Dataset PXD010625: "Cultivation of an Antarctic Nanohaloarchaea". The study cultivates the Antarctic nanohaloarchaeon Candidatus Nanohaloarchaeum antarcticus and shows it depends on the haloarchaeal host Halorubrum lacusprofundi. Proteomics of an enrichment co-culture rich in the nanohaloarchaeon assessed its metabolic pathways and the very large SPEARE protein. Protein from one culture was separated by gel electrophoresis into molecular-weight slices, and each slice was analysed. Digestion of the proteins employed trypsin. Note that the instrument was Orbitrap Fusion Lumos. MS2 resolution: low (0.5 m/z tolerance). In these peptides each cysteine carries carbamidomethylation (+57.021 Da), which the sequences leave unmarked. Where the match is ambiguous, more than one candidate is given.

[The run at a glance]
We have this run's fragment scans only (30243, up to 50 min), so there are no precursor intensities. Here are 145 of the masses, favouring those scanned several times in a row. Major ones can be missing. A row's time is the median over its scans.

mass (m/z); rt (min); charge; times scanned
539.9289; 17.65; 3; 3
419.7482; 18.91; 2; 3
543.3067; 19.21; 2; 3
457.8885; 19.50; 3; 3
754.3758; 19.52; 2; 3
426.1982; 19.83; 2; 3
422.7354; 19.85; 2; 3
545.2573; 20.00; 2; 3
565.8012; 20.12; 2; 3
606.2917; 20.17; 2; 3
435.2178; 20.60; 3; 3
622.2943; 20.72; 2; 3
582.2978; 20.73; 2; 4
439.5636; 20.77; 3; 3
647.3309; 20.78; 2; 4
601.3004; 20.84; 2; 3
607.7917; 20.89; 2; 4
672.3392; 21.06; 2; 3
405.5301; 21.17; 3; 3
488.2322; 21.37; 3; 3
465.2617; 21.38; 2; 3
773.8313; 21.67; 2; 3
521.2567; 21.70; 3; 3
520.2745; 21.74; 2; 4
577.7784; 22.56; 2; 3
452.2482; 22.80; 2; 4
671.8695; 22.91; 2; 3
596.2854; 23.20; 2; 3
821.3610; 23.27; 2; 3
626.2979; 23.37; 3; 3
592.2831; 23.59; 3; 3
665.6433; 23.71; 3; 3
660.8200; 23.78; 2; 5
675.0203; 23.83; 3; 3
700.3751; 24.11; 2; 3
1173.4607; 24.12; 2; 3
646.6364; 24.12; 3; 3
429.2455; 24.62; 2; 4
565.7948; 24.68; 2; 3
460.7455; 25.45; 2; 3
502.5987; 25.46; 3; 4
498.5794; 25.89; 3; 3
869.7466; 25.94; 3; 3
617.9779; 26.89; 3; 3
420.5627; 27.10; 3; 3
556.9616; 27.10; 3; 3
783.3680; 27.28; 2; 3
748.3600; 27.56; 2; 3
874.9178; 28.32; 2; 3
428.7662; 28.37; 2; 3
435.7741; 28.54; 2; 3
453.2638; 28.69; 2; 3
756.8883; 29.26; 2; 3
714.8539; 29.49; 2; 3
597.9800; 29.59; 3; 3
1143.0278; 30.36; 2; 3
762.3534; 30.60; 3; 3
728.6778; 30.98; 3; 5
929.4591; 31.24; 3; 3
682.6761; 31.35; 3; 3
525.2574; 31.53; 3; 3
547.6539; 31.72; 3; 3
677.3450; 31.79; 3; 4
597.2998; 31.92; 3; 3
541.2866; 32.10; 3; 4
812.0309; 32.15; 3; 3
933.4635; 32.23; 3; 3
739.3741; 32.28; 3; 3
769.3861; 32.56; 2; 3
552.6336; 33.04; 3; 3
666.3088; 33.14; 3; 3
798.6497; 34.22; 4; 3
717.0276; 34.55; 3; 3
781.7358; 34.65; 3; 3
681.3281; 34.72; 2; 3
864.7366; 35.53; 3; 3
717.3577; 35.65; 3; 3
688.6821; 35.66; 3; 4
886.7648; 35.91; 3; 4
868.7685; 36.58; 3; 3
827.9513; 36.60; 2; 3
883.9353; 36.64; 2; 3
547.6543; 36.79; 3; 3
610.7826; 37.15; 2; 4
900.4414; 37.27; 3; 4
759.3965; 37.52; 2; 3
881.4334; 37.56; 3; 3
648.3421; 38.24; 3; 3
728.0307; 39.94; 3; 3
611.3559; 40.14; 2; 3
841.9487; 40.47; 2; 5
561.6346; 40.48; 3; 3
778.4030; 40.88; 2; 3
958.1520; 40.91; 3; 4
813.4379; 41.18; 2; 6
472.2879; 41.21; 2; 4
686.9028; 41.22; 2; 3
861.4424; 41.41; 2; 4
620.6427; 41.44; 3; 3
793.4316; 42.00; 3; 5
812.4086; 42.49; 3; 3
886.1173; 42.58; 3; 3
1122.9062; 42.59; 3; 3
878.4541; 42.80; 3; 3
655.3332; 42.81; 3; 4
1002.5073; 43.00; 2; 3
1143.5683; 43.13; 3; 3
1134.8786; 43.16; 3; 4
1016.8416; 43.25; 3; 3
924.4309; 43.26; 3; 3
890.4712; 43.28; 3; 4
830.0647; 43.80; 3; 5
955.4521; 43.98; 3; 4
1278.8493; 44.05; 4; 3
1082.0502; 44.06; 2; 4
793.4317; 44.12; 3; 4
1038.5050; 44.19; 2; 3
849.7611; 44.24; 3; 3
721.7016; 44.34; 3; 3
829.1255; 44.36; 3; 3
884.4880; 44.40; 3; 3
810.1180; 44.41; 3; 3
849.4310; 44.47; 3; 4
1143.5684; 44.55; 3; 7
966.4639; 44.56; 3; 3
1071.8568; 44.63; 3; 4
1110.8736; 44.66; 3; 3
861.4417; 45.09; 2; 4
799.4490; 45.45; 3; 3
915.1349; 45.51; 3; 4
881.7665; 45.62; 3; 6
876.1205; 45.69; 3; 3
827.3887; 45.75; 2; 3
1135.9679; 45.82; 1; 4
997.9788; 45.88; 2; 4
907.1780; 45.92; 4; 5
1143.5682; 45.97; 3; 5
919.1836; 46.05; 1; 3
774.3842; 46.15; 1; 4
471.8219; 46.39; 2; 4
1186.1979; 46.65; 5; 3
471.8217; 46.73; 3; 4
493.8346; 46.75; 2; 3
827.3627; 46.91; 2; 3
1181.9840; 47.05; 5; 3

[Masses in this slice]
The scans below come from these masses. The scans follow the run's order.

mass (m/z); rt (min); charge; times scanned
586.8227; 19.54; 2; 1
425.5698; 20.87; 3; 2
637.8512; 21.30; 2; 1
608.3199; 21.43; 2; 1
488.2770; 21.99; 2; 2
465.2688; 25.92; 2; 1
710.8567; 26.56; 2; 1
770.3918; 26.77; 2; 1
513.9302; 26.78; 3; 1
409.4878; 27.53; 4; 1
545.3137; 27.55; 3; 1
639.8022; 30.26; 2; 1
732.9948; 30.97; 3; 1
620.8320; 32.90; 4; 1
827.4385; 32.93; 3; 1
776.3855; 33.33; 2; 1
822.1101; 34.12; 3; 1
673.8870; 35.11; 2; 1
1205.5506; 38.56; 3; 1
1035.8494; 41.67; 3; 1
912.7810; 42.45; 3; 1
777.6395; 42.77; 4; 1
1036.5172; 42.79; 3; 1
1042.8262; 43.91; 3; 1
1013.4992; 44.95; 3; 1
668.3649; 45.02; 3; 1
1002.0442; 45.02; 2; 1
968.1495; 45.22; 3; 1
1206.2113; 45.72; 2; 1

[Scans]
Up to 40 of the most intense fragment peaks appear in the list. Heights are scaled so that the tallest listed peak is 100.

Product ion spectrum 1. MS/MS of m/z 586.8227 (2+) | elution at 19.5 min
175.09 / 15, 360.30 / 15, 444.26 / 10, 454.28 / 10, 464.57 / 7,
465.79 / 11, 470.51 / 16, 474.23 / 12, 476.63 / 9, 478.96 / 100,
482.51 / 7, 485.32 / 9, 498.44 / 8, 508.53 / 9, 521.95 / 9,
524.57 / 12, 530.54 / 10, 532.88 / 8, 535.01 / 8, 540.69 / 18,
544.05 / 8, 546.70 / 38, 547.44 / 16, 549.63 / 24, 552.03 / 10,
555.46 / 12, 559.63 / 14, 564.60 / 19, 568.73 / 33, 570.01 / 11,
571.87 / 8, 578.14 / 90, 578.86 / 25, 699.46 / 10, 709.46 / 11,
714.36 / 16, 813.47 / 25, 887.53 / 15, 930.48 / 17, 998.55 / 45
Explained peaks: -
Top candidate: no peptide assigned

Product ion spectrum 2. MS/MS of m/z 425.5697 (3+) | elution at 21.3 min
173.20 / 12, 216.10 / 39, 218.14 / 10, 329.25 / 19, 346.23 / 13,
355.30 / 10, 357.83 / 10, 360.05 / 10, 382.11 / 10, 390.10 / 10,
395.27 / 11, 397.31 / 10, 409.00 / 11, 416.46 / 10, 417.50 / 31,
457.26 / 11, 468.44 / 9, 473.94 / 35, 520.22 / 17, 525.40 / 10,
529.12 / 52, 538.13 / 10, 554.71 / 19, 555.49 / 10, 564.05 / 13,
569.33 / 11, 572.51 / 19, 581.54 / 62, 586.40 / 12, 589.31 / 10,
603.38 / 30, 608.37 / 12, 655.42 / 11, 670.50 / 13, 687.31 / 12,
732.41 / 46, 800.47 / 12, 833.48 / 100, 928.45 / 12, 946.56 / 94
Explained peaks: 833.48 is y8+, 946.56 is y9+, 529.12 is b10++ or b5+, 473.94 is y9++, 417.50 is y8++, 329.25 is b3+ or y3-H2O+, 520.22 is b10-H2O++, 928.45 is b9+, 687.31 is b7+, 218.14 is y2+
Top candidate: EQALSSAKLEAK (tentative, 60%)

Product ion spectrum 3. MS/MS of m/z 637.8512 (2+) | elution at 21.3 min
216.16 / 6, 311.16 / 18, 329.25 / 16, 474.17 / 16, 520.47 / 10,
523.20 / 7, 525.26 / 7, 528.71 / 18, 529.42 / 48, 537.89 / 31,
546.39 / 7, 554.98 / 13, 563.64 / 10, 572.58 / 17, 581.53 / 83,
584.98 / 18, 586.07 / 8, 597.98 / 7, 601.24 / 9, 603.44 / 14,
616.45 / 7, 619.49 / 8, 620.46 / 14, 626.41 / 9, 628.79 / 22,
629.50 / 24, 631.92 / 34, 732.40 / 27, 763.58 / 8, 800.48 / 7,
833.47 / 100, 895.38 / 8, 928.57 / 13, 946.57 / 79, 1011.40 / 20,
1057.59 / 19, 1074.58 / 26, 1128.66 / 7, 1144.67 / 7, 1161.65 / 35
Explained peaks: 833.47 is y8+, 946.57 is y9+, 529.42 is b5+ or b10++, 628.79 is precursor-H2O++, 1057.59 is b10+, 311.16 is b3-H2O+, 474.17 is y9++, 329.25 is b3+ or y3-H2O+, 928.57 is b9+, 616.45 is b6+
Top candidate: EQALSSAKLEAK (good, 90%)

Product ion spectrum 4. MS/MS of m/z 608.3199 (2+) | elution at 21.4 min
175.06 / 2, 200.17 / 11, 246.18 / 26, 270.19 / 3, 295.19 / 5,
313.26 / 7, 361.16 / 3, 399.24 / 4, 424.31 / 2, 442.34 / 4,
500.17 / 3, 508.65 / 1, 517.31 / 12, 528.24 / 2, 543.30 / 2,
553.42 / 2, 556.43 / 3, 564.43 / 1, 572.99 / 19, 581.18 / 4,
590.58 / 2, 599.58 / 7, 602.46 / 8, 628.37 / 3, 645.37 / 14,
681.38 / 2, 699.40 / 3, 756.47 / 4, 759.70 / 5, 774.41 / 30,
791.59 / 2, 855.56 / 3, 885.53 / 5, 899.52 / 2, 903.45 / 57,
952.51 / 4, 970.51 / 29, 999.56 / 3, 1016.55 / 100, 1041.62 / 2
Explained peaks: 1016.55 is y8+, 903.45 is y7+, 774.41 is y6+, 572.99 is y9++, 517.31 is y4+, 200.17 is b2+, 599.58 is precursor-H2O++, 313.26 is b3+, 295.19 is b3-H2O+, 885.53 is y7-H2O+, 756.47 is y6-H2O+, 442.34 is b4+, 699.40 is b6+, 628.37 is y5-H2O+, 999.56 is y8-NH3+, 681.38 is b6-H2O+, 1041.62 is b9+
Top candidate: AQLEKEINDR (firm, 98%)

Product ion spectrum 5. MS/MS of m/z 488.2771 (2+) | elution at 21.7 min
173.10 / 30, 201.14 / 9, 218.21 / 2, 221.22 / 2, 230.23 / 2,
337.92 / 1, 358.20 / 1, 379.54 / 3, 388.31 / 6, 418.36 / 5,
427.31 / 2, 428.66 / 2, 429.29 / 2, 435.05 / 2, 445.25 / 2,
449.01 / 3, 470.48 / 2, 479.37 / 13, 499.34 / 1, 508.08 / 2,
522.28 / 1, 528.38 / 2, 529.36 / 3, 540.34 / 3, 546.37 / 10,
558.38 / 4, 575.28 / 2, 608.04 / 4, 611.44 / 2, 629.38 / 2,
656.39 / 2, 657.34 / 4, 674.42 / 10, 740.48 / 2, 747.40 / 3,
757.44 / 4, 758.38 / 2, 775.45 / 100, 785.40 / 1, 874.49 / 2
Explained peaks: 775.45 is y7+, 173.10 is a2+, 479.37 is precursor-H2O++, 546.37 is y5+, 674.42 is y6+, 201.14 is b2+, 388.31 is y7++, 418.36 is y4+, 558.38 is b5+, 757.44 is y7-H2O+, 657.34 is y6-NH3+, 529.36 is y5-NH3+, 540.34 is b5-H2O+, 874.49 is y8+, 218.21 is y2+
Top candidate: TVTQQSLAK (firm, 99%)

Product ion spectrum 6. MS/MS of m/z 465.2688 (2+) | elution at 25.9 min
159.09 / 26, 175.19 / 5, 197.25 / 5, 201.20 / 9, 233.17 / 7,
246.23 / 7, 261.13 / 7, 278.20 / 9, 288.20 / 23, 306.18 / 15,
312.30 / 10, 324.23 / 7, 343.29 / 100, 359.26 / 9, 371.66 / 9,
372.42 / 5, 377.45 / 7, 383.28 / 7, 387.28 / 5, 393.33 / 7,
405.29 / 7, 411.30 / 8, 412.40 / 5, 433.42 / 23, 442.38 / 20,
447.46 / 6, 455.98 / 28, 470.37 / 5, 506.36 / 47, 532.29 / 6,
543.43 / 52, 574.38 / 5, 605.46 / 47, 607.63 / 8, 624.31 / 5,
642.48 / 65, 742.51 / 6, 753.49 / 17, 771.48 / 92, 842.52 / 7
Explained peaks: 343.29 is y3+, 771.48 is y7+, 642.48 is y6+, 543.43 is y5+, 159.09 is b2+, 288.20 is b3+, 442.38 is y4+, 753.49 is y7-H2O+, 359.26 is a4+, 246.23 is y2+, 842.52 is y8+, 470.37 is b5-H2O+, 387.28 is b4+
Top candidate: SAEVTVPVK (firm, 99%)

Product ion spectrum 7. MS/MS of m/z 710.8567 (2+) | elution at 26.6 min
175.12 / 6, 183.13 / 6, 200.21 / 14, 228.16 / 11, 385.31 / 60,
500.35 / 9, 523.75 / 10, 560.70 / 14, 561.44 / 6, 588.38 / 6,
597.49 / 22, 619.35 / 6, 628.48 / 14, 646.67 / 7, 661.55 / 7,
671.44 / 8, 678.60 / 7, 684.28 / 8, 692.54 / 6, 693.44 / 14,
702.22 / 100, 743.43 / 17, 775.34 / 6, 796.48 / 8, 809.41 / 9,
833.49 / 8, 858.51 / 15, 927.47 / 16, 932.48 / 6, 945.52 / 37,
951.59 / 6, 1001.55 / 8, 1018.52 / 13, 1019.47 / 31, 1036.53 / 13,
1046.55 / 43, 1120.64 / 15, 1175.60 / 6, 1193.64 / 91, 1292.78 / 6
Explained peaks: 702.22 is precursor-H2O++, 1193.64 is y10+, 385.31 is y3+, 1046.55 is y9+, 945.52 is y8+, 1019.47 is b9-NH3+, 597.49 is y10++, 743.43 is y6+, 927.47 is y8-H2O+, 858.51 is y7+, 200.21 is a2+, 628.48 is y5+, 1036.53 is b9+, 1018.52 is b9-H2O+, 228.16 is b2+, 523.75 is y9++, 500.35 is y4+, 175.12 is y1+, 1175.60 is y10-H2O+, 775.34 is b7-H2O+, 588.38 is y10-H2O++, 1292.78 is y11+
Top candidate: QVFTSDDKDPLR (firm, 99%)

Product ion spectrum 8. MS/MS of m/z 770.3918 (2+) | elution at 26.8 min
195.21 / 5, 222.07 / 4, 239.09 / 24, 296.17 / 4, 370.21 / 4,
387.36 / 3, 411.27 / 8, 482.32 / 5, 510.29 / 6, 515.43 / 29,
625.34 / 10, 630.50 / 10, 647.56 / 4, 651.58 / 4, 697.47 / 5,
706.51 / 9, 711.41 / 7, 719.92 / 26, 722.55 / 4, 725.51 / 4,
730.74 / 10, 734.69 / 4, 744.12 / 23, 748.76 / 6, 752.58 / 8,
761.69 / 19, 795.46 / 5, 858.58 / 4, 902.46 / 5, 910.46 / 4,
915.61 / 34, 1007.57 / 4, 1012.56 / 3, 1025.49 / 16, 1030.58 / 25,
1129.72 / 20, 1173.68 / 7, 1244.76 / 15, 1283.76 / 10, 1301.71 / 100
Explained peaks: 1301.71 is y12+, 915.61 is y8+, 515.43 is y4+, 719.92 is y13++, 1030.58 is y9+, 239.09 is b2+, 1129.72 is y10+, 761.69 is precursor-H2O++, 1025.49 is b10+, 1244.76 is y11+, 625.34 is b6+, 630.50 is y5+, 1283.76 is y12-H2O+, 411.27 is b4+, 510.29 is b5+, 697.47 is b13++, 795.46 is b8+, 482.32 is a5+, 910.46 is b9+, 858.58 is y7+, 651.58 is y12++, 296.17 is b3+, 1007.57 is b10-H2O+, 1012.56 is y9-H2O+
Top candidate: THGDVDGIDDLRVK (firm, 99%)

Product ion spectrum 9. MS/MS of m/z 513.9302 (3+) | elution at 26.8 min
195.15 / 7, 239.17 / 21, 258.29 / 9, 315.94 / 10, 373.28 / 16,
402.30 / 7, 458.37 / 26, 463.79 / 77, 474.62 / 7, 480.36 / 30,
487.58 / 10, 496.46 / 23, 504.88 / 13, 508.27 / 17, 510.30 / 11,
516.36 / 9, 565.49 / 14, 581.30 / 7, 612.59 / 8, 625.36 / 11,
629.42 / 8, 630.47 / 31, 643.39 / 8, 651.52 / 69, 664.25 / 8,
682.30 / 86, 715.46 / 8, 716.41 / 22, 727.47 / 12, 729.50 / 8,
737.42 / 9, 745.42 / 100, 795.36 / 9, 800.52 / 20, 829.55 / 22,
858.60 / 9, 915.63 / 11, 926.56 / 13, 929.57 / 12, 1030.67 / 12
Same neutral mass as scan 8, in a different charge state and at about the same time. Shared peaks include scan 8's b5+, b6+, b8+, y5+, y7+, y8+, y9+ and y12++.
Explained peaks: 745.42 is y6+, 682.30 is b7+, 651.52 is y12++, 630.47 is y5+, 480.36 is y13+++, 458.37 is y8++, 239.17 is b2+, 508.27 is precursor-H2O+++, 373.28 is y6++, 565.49 is y10++, 727.47 is y6-H2O+, 1030.67 is y9+, 915.63 is y8+, 625.36 is b6+, 510.30 is b5+, 315.94 is y5++, 258.29 is y4++, 858.60 is y7+, 795.36 is b8+, 402.30 is y3+
Top candidate: THGDVDGIDDLRVK (firm, 99%)

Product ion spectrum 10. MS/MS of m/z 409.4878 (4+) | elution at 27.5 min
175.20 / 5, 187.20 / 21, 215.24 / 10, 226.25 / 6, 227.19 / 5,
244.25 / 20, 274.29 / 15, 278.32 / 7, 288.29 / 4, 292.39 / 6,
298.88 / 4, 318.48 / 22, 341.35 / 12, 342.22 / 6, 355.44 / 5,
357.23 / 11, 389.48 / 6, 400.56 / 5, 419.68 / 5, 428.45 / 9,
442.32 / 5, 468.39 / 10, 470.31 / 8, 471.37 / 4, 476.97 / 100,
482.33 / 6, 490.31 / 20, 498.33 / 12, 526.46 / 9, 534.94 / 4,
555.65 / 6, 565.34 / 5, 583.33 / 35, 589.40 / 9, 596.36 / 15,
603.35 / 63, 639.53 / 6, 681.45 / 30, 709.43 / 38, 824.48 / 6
Explained peaks: 476.97 is y8++, 583.33 is b5+, 318.48 is y8+++, 244.25 is y2+, 357.23 is y3+ or b3+, 526.46 is y9++, 428.45 is y7++, 226.25 is y2-H2O+, 292.39 is b5++, 565.34 is b5-H2O+
Top candidate: LKDPEVPIRDNLPK with an M+1 precursor (firm, 99%)

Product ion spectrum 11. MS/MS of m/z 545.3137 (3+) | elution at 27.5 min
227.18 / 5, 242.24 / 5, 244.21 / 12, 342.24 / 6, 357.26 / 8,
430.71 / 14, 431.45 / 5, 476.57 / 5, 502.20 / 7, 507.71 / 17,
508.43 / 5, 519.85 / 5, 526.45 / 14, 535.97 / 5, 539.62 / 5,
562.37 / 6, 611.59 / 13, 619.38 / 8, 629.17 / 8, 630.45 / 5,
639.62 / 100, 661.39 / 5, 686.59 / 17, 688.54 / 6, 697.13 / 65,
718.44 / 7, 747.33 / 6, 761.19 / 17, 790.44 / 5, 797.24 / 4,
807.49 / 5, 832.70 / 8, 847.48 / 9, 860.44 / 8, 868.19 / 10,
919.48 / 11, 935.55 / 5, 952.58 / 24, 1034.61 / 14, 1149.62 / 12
Explained peaks: 639.62 is y11++ or b11++, 697.13 is y12++, 952.58 is y8+, 761.19 is y13++, 507.71 is y13+++, 526.45 is y9++, 1034.61 is y9-NH3+, 244.21 is y2+, 539.62 is precursor-H2O+++, 935.55 is y8-NH3+, 227.18 is y2-NH3+, 242.24 is b2+
Top candidate: LKDPEVPIRDNLPK (firm, 99%)

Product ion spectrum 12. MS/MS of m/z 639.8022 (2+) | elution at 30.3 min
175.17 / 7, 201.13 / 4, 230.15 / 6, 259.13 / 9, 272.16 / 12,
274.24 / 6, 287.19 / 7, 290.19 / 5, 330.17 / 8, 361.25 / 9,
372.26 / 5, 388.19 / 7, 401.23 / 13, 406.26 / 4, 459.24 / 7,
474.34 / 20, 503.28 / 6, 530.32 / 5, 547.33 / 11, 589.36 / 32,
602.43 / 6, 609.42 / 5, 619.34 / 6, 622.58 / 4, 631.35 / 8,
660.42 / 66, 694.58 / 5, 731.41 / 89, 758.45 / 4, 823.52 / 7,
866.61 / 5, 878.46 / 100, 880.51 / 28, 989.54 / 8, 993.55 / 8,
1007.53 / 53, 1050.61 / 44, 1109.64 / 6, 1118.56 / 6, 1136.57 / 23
Explained peaks: 878.46 is y8+, 731.41 is y7+, 660.42 is y6+, 1007.53 is y9+, 589.36 is y5+, 1136.57 is y10+, 474.34 is y4+, 401.23 is b4+, 272.16 is b3+, 361.25 is y3+, 989.54 is b10+, 175.17 is y1+, 619.34 is b6+, 1118.56 is y10-H2O+, 290.19 is y2+, 530.32 is b5-H2O+
Top candidate: AAEEFAADLADR (firm, 99%)

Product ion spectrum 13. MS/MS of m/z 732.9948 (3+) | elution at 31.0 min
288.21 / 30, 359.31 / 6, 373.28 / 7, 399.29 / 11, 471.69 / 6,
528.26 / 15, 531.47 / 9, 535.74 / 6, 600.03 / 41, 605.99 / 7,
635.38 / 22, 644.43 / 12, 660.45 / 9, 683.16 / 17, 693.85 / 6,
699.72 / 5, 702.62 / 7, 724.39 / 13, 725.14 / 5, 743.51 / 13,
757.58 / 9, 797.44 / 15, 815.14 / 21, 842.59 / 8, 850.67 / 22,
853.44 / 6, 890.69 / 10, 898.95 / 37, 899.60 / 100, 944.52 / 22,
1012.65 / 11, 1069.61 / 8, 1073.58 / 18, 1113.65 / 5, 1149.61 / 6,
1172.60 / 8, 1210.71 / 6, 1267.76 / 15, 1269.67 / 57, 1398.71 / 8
Explained peaks: 1269.67 is y11+, 600.03 is y16+++, 898.95 is y16++, 288.21 is y2+, 635.38 is y11++, 944.52 is y8+, 850.67 is y15++, 815.14 is y14++, 1073.58 is y9+, 797.44 is y7+, 399.29 is y7++, 660.45 is y6+, 531.47 is y5+, 757.58 is y13++, 1398.71 is y12+, 1172.60 is y10+, 373.28 is a4+, 853.44 is b16-H2O++, 359.31 is y3+, 699.72 is y12++
Top candidate: DGDIPADDEPVEFHEGDALR (firm, 99%)

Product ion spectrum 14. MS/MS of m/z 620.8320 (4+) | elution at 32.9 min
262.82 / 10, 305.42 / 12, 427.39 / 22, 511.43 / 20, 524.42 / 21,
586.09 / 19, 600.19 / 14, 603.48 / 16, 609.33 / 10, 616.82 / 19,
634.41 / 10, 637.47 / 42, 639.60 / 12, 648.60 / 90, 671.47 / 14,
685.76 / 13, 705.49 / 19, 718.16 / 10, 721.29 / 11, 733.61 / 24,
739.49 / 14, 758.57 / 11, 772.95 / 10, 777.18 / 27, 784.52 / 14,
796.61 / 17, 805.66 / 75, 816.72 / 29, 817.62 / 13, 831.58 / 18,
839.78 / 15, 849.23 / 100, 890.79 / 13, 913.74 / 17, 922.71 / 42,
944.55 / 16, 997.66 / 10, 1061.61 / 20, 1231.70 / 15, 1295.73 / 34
Explained peaks: -
Top candidate: unidentified

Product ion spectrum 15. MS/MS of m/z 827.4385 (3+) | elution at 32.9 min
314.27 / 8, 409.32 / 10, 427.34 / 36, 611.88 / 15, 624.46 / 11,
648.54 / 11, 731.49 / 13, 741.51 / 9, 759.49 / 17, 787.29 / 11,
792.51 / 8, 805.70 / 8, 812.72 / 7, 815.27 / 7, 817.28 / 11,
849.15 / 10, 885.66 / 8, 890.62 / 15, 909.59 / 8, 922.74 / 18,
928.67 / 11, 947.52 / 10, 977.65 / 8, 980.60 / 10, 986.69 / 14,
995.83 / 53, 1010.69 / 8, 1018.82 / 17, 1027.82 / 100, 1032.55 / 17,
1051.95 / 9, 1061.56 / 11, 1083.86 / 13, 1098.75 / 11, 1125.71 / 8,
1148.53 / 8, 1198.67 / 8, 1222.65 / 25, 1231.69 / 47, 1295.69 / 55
Explained peaks: -
Top candidate: not identified

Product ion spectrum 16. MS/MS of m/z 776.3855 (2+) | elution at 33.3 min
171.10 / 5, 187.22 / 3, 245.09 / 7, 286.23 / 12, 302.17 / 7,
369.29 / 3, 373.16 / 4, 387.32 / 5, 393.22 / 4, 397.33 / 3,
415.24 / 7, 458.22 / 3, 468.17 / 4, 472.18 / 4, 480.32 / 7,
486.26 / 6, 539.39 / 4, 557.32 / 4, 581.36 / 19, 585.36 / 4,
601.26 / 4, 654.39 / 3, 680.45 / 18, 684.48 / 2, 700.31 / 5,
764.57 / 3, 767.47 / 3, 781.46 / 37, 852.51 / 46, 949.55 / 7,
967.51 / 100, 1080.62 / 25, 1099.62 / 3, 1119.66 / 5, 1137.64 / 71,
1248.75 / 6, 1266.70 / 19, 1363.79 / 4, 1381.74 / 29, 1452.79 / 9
Explained peaks: 967.51 is y9+, 1137.64 is y11+, 852.51 is y8+, 781.46 is y7+, 1381.74 is y13+, 1080.62 is y10+, 1266.70 is y12+, 581.36 is y5+, 680.45 is y6+, 286.23 is b3+, 1452.79 is y14+, 949.55 is y9-H2O+, 415.24 is b4+, 480.32 is y4+, 1248.75 is y12-H2O+, 700.31 is b7+, 171.10 is b2+, 387.32 is a4+, 1119.66 is y11-H2O+, 472.18 is b5+, 585.36 is b6+, 393.22 is y3+, 557.32 is a6+, 1363.79 is y13-H2O+, 767.47 is precursor-H2O++, 397.33 is b4-H2O+, 764.57 is y7-NH3+
Top candidate: VADEGLDATVTSFAR (firm, 99%)

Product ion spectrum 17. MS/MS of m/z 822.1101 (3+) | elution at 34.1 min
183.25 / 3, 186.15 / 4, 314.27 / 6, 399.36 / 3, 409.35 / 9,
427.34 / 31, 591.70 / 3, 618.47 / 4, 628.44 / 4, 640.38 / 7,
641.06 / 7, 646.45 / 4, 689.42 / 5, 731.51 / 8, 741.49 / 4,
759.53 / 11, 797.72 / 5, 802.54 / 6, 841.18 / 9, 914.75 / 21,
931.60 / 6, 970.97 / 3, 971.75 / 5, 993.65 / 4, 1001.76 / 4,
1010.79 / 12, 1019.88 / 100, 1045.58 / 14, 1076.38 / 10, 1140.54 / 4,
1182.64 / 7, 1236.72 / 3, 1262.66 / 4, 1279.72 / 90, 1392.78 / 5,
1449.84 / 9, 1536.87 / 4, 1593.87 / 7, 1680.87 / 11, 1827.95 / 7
Explained peaks: -
Top candidate: none found

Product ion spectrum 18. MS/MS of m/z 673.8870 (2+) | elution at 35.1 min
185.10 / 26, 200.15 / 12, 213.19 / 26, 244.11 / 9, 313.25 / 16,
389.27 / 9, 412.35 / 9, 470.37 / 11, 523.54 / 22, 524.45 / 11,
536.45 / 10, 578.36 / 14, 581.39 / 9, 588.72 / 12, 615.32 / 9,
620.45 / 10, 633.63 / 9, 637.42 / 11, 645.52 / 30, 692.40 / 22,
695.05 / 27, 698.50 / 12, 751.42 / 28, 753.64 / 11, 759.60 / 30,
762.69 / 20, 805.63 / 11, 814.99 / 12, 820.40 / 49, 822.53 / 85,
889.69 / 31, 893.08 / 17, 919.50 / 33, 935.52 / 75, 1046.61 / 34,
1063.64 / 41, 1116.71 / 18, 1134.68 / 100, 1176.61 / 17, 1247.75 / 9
Explained peaks: 1134.68 is y10+, 822.53 is y7+, 935.52 is y8+, 1063.64 is y9+, 1046.61 is y9-NH3+, 751.42 is y6+, 185.10 is a2+, 213.19 is b2+, 523.54 is y9-H2O++, 692.40 is b7-H2O+, 1116.71 is y10-H2O+, 578.36 is b6-H2O+, 637.42 is y5+, 536.45 is y4+, 620.45 is y5-NH3+, 1247.75 is y11+, 412.35 is b4+, 389.27 is y3+
Top candidate: VLAQLANTFIEK (firm, 99%)

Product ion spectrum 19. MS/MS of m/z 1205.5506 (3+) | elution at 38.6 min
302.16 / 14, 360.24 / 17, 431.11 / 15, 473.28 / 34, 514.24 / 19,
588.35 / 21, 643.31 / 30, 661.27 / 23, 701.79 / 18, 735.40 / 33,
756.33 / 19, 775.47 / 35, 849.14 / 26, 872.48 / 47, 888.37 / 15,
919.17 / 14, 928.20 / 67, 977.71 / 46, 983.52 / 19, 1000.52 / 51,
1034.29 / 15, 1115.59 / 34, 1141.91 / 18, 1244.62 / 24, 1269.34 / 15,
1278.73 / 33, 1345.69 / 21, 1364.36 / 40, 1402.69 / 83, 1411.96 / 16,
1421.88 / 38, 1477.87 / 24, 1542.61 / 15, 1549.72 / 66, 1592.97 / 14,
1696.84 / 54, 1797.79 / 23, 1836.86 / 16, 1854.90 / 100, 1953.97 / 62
Explained peaks: 1854.90 is y16+, 1402.69 is y12+, 928.20 is y16++, 1549.72 is y13+, 1953.97 is y17+, 1696.84 is y14+, 1000.52 is y8+, 872.48 is y7+, 977.71 is y17++, 1364.36 is y25++, 775.47 is y13++, 1115.59 is y9+, 473.28 is y4+, 735.40 is y6+, 643.31 is b6-H2O+, 849.14 is y14++, 1244.62 is y10+, 1477.87 is y27++, 1797.79 is y15+, 661.27 is b6+, 1345.69 is y11+, 588.35 is y5+, 756.33 is b7-H2O+, 983.52 is y8-NH3+, 514.24 is b5-H2O+, 701.79 is y12++ or b14-H2O++, 1141.91 is y20++, 360.24 is y3+, 1836.86 is y16-H2O+, 1269.34 is y23-H2O++, 1034.29 is y18++, 1542.61 is y28++, 431.11 is b4+, 888.37 is b8+, 919.17 is y16-H2O++, 302.16 is b3+, 1592.97 is y29++
Top candidate: SDVETELNGDGSESQIVGTFFGTEDQHFDINAR (good, 90%)

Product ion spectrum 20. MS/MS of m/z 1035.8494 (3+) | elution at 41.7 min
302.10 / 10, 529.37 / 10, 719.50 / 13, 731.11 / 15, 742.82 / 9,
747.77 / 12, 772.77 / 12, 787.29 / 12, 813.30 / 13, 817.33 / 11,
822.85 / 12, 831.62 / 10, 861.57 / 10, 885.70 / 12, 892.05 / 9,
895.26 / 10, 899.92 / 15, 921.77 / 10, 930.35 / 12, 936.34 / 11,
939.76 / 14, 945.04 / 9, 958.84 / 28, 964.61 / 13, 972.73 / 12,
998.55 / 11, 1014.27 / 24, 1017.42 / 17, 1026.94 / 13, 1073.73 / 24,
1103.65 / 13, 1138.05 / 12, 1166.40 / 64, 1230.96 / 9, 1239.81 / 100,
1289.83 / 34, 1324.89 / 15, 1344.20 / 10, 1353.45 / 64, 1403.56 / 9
Explained peaks: 1239.81 is y22++, 1166.40 is y21++, 1353.45 is y25++, 958.84 is y17++, 1073.73 is y19++, 1324.89 is y24++, 731.11 is y12++, 1103.65 is y9+, 719.50 is y6+, 930.35 is y16++, 1138.05 is y20++, 817.33 is y7-NH3+ or y14++, 529.37 is b6+, 302.10 is b3+, 1344.20 is y25-H2O++
Top candidate: SDVVGAVFGQTEGLLGDELDLRDLQESSR (firm, 99%)

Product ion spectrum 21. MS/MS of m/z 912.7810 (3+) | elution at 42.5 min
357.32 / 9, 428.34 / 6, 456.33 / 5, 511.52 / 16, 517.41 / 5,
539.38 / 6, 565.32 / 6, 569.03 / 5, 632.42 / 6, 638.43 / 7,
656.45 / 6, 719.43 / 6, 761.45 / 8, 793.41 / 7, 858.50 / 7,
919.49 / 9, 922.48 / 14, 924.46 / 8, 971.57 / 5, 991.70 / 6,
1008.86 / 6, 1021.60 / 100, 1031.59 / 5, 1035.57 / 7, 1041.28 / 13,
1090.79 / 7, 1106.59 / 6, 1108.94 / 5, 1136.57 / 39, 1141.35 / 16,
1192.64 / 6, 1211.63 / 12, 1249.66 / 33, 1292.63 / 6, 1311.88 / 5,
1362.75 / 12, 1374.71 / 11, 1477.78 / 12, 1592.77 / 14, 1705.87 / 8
Explained peaks: 1021.60 is y8+, 1136.57 is y9+, 1249.66 is y10+, 511.52 is y8++, 1141.35 is y19++, 1592.77 is y13+, 1041.28 is y17++, 1362.75 is y11+, 1477.78 is y12+, 1374.71 is b13+, 357.32 is b4+, 761.45 is y6+, 924.46 is y7+, 1705.87 is y14+, 1090.79 is y18++, 858.50 is b16++, 638.43 is b7-H2O+, 428.34 is a5+, 656.45 is b7+, 991.70 is y16++, 632.42 is y5+, 539.38 is b6-H2O+, 456.33 is b5+, 517.41 is y4+, 1031.59 is b10+
Top candidate: LGADVTVVEM[Oxidation]LDDILDPYEDDVKR (firm, 99%)

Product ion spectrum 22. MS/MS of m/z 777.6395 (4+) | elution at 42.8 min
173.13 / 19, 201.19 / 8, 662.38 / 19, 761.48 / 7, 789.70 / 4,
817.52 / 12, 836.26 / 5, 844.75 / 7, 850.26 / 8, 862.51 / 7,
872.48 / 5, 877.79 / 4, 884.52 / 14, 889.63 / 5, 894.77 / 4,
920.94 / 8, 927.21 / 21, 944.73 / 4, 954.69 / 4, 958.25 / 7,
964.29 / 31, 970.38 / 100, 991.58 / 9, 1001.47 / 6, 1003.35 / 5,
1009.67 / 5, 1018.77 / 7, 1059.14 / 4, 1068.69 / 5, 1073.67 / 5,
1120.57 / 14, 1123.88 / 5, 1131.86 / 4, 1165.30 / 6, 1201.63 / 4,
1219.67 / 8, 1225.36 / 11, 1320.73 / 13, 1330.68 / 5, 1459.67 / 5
Explained peaks: 964.29 is y26-H2O+++ or y26-NH3+++, 927.21 is y25+++, 662.38 is y6+, 173.13 is a2+, 1120.57 is y10+, 1320.73 is y12+, 817.52 is y22+++ or a8+, 1225.36 is y22++, 991.58 is y9+, 201.19 is b2+, 850.26 is y23+++, 1219.67 is y11+, 761.48 is y7+, 1018.77 is y18++, 862.51 is y8+, 1165.30 is b21-H2O++, 1330.68 is b12+, 889.63 is y16++, 1009.67 is y18-H2O++, 789.70 is y14++, 894.77 is b16++
Top candidate: TVEETVGEKVEETVEKTVEETVGETVEK (firm, 99%)

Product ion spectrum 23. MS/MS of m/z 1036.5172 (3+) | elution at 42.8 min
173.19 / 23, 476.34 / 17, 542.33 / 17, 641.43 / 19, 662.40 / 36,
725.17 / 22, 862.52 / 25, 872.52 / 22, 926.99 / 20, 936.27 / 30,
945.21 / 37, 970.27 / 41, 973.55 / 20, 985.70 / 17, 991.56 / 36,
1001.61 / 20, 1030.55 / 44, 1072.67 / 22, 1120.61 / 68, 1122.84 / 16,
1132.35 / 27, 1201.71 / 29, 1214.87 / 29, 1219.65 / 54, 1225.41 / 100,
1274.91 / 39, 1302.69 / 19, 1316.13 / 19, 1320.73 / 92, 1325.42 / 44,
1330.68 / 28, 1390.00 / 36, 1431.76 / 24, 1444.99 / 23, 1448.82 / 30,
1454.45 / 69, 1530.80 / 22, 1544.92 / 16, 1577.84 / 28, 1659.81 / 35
Same neutral mass as scan 22, in a different charge state and at about the same time. The peaks in common include that scan's y6+, y8+, y9+, y10+, y11+, y12+, y22++ and y25+++.
Explained peaks: 1225.41 is y22++, 1320.73 is y12+, 1454.45 is y26++, 1120.61 is y10+, 1219.65 is y11+, 1030.55 is precursor-H2O+++, 1325.42 is y24++, 970.27 is y26+++, 1274.91 is y23++, 945.21 is b17++ or b26+++, 662.40 is y6+, 1390.00 is y25++, 991.56 is y9+, 1659.81 is b15+, 936.27 is b17-H2O++, 1448.82 is y13+, 1201.71 is b11+, 1214.87 is b22-H2O++, 1577.84 is y14+, 1330.68 is b12+, 1132.35 is y20++, 862.52 is y8+, 1431.76 is b13+, 173.19 is a2+, 1072.67 is b10+, 725.17 is y13++, 1530.80 is b14+, 926.99 is y25+++, 973.55 is b9+, 1302.69 is y12-H2O+ or a12+, 641.43 is b6-H2O+, 476.34 is y4+, 542.33 is b5-H2O+, 985.70 is b18-H2O++
Top candidate: TVEETVGEKVEETVEKTVEETVGETVEK (firm, 99%)

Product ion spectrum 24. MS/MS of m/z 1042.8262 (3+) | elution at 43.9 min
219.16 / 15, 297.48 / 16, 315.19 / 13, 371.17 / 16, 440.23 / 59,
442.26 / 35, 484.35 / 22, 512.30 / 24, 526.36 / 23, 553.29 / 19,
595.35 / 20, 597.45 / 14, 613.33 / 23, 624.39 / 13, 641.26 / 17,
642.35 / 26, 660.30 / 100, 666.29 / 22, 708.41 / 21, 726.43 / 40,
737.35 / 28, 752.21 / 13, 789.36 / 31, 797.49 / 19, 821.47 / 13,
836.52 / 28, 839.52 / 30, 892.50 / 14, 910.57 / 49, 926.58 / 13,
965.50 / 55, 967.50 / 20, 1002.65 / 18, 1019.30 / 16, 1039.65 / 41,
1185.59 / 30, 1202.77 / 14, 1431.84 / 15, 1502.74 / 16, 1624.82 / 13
Explained peaks: 660.30 is y7+, 910.57 is b8+, 1039.65 is b9+, 726.43 is b6+, 789.36 is y8+, 839.52 is b7+, 1185.59 is y12+, 642.35 is y7-H2O+, 613.33 is b5+, 484.35 is b4+, 708.41 is b6-H2O+, 595.35 is b5-H2O+, 1502.74 is b14+, 219.16 is y2+, 1431.84 is b13+, 1202.77 is b10+, 892.50 is b8-H2O+, 1624.82 is y17+, 821.47 is b7-H2O+
Top candidate: EILQELLAEYDGGAPGAVDPEAVEPTAGDAE (good, 90%)

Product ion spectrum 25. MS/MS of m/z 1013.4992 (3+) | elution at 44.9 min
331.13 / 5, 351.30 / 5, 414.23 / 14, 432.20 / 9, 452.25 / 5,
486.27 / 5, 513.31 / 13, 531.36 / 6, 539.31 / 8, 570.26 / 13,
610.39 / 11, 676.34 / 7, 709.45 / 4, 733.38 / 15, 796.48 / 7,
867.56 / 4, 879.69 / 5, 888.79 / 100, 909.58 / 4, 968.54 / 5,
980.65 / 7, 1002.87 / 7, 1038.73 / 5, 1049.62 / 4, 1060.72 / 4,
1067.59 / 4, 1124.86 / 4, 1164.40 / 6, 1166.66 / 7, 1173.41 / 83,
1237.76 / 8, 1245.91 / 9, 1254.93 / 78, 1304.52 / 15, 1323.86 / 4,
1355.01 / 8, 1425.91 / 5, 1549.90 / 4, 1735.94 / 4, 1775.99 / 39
Explained peaks: 888.79 is y16++, 1173.41 is y21++, 1254.93 is y22++, 1775.99 is y16+, 1304.52 is y23++, 414.23 is b4-H2O+, 513.31 is b5-H2O+, 610.39 is y6+, 432.20 is b4+, 1245.91 is y22-H2O++, 1355.01 is y24++, 539.31 is y5+, 1002.87 is y18++, 796.48 is y8+, 676.34 is b6-H2O+, 531.36 is b5+, 331.13 is b3+, 351.30 is y3+, 452.25 is y4+, 879.69 is y16-H2O++, 1038.73 is y10+, 709.45 is y7+, 1124.86 is y20++, 909.58 is y9+
Top candidate: TDNTVYPEDLDPRELIEELSVASTFGK (firm, 99%)

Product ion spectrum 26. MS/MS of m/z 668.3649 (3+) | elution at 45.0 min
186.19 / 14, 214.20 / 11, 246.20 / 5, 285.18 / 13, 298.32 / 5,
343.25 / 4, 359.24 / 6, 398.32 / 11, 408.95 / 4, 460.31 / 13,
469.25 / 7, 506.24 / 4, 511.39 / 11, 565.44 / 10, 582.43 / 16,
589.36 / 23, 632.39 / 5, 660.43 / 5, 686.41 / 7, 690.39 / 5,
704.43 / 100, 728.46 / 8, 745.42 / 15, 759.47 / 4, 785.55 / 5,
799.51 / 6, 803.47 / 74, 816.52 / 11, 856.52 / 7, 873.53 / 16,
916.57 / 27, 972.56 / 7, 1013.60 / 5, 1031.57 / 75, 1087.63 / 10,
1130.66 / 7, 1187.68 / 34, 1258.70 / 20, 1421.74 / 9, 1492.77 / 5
Explained peaks: 704.43 is y6+, 1031.57 is y9+, 803.47 is y7+, 1187.68 is y11+, 916.57 is y8+, 589.36 is y5+, 1258.70 is y12+, 873.53 is b9+, 582.43 is b6+, 745.42 is b7+, 186.19 is a2+, 460.31 is y4+, 285.18 is b3+, 214.20 is b2+, 511.39 is b5+, 398.32 is b4+, 816.52 is b8+, 565.44 is b6-NH3+, 1087.63 is b11+, 1421.74 is y13+, 728.46 is b7-NH3+, 856.52 is b9-NH3+, 1130.66 is y10+, 972.56 is b10+, 686.41 is y6-H2O+, 359.24 is y3+, 799.51 is b8-NH3+, 785.55 is y7-H2O+, 1013.60 is y9-H2O+, 1492.77 is y14+, 246.20 is y2+, 408.95 is b8++
Top candidate: NVALLAYAGVDLVDETLAR (firm, 99%)

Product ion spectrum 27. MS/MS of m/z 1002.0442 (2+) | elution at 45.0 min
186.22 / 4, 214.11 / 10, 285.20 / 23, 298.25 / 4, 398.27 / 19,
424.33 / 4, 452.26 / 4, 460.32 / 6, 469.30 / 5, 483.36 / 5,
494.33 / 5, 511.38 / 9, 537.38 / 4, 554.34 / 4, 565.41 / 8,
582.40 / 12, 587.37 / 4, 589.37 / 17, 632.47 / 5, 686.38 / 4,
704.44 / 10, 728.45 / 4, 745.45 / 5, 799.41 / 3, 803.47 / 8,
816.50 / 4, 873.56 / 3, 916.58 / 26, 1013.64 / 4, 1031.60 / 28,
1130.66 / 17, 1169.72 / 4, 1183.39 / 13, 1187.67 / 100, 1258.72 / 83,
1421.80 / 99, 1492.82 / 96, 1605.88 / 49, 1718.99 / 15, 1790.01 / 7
Same neutral mass as scan 26, at another charge and at about the same time. The peaks in common include that scan's y7+, y8+, y9+, y10+, y11+, y12+, y13+ and y14+.
Explained peaks: 1187.67 is y11+, 1421.80 is y13+, 1492.82 is y14+, 1258.72 is y12+, 1605.88 is y15+, 1031.60 is y9+, 916.58 is y8+, 285.20 is b3+, 398.27 is b4+, 1130.66 is y10+, 589.37 is y5+, 1718.99 is y16+, 582.40 is b6+, 214.11 is b2+, 704.44 is y6+, 511.38 is b5+, 803.47 is y7+, 565.41 is b6-NH3+, 1790.01 is y17+, 460.32 is y4+, 745.45 is b7+, 494.33 is b5-NH3+, 483.36 is a5+, 728.45 is b7-NH3+, 186.22 is a2+, 816.50 is b8+, 554.34 is a6+, 686.38 is y6-H2O+, 1169.72 is y11-H2O+, 1013.64 is y9-H2O+, 799.41 is b8-NH3+, 873.56 is b9+
Top candidate: NVALLAYAGVDLVDETLAR (firm, 99%)

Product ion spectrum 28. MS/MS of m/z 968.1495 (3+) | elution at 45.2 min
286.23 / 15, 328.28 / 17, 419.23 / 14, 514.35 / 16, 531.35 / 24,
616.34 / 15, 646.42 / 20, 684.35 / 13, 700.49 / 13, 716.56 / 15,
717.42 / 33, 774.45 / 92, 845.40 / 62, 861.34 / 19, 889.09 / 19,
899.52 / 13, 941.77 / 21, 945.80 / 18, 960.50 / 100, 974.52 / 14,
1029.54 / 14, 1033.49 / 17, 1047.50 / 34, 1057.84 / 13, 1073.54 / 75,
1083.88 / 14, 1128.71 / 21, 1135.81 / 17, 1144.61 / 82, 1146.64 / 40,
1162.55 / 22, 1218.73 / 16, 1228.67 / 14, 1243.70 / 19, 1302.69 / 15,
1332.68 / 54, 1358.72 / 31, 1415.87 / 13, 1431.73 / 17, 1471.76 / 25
Explained peaks: 960.50 is y9+, 774.45 is y7+, 1144.61 is y11+, 1073.54 is y10+, 845.40 is y8+, 1332.68 is b13+, 1146.64 is b11+, 1047.50 is b10+, 717.42 is y6+, 1358.72 is y13+, 1471.76 is y14+, 531.35 is y4+, 1128.71 is y22++ or b11-H2O+, 646.42 is y5+, 1243.70 is y12+, 1431.73 is b14+, 514.35 is b5-H2O+ or y4-NH3+, 286.23 is y2-NH3+, 716.56 is b14++, 419.23 is b4+, 1029.54 is b10-H2O+ or b20++
Top candidate: YAIALDDVDAVGEVIDVAIDAGADEVQR (firm, 99%)

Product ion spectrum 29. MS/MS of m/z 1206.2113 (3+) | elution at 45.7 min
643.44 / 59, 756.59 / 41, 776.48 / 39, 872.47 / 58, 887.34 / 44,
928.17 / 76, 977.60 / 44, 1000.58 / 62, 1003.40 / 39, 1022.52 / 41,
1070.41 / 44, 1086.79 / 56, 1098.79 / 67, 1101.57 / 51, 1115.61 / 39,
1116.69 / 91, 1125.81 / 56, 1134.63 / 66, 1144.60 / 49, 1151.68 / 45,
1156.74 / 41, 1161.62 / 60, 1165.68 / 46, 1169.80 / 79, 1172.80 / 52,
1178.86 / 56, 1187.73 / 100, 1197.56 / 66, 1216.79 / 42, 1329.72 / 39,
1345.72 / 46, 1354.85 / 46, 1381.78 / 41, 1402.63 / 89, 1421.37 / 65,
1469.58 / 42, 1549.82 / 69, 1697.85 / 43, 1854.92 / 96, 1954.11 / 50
Explained peaks: 1854.92 is y16+, 1402.63 is y12+, 928.17 is y16++, 1549.82 is y13+, 1421.37 is y26++, 1000.58 is y8+, 872.47 is y7+, 1954.11 is y17+, 1345.72 is y11+, 977.60 is y17++, 1115.61 is y9+
Top candidate: SDVETELNGDGSESQIVGTFFGTEDQHFDINAR with an M+2 precursor (good, 90%)

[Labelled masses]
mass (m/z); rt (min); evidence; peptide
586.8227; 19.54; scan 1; unknown
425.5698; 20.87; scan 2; EQALSSAKLEAK (uncertain)
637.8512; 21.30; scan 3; EQALSSAKLEAK
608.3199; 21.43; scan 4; AQLEKEINDR
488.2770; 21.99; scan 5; TVTQQSLAK
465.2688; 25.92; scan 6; SAEVTVPVK
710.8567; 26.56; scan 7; QVFTSDDKDPLR
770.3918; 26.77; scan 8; THGDVDGIDDLRVK
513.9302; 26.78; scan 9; THGDVDGIDDLRVK
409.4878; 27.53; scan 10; LKDPEVPIRDNLPK with an M+1 precursor
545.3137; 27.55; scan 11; LKDPEVPIRDNLPK
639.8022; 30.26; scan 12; AAEEFAADLADR
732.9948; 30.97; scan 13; DGDIPADDEPVEFHEGDALR
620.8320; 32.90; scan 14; unknown
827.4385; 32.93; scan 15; unknown
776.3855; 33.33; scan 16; VADEGLDATVTSFAR
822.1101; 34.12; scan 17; unknown
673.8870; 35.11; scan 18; VLAQLANTFIEK
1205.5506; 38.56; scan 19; SDVETELNGDGSESQIVGTFFGTEDQHFDINAR
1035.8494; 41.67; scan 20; SDVVGAVFGQTEGLLGDELDLRDLQESSR
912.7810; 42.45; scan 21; LGADVTVVEM[Oxidation]LDDILDPYEDDVKR
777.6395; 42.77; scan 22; TVEETVGEKVEETVEKTVEETVGETVEK
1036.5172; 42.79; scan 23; TVEETVGEKVEETVEKTVEETVGETVEK
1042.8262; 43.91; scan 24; EILQELLAEYDGGAPGAVDPEAVEPTAGDAE
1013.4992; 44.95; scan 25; TDNTVYPEDLDPRELIEELSVASTFGK
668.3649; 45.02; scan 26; NVALLAYAGVDLVDETLAR
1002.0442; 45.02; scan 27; NVALLAYAGVDLVDETLAR
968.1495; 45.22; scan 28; YAIALDDVDAVGEVIDVAIDAGADEVQR
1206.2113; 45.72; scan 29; SDVETELNGDGSESQIVGTFFGTEDQHFDINAR with an M+2 precursor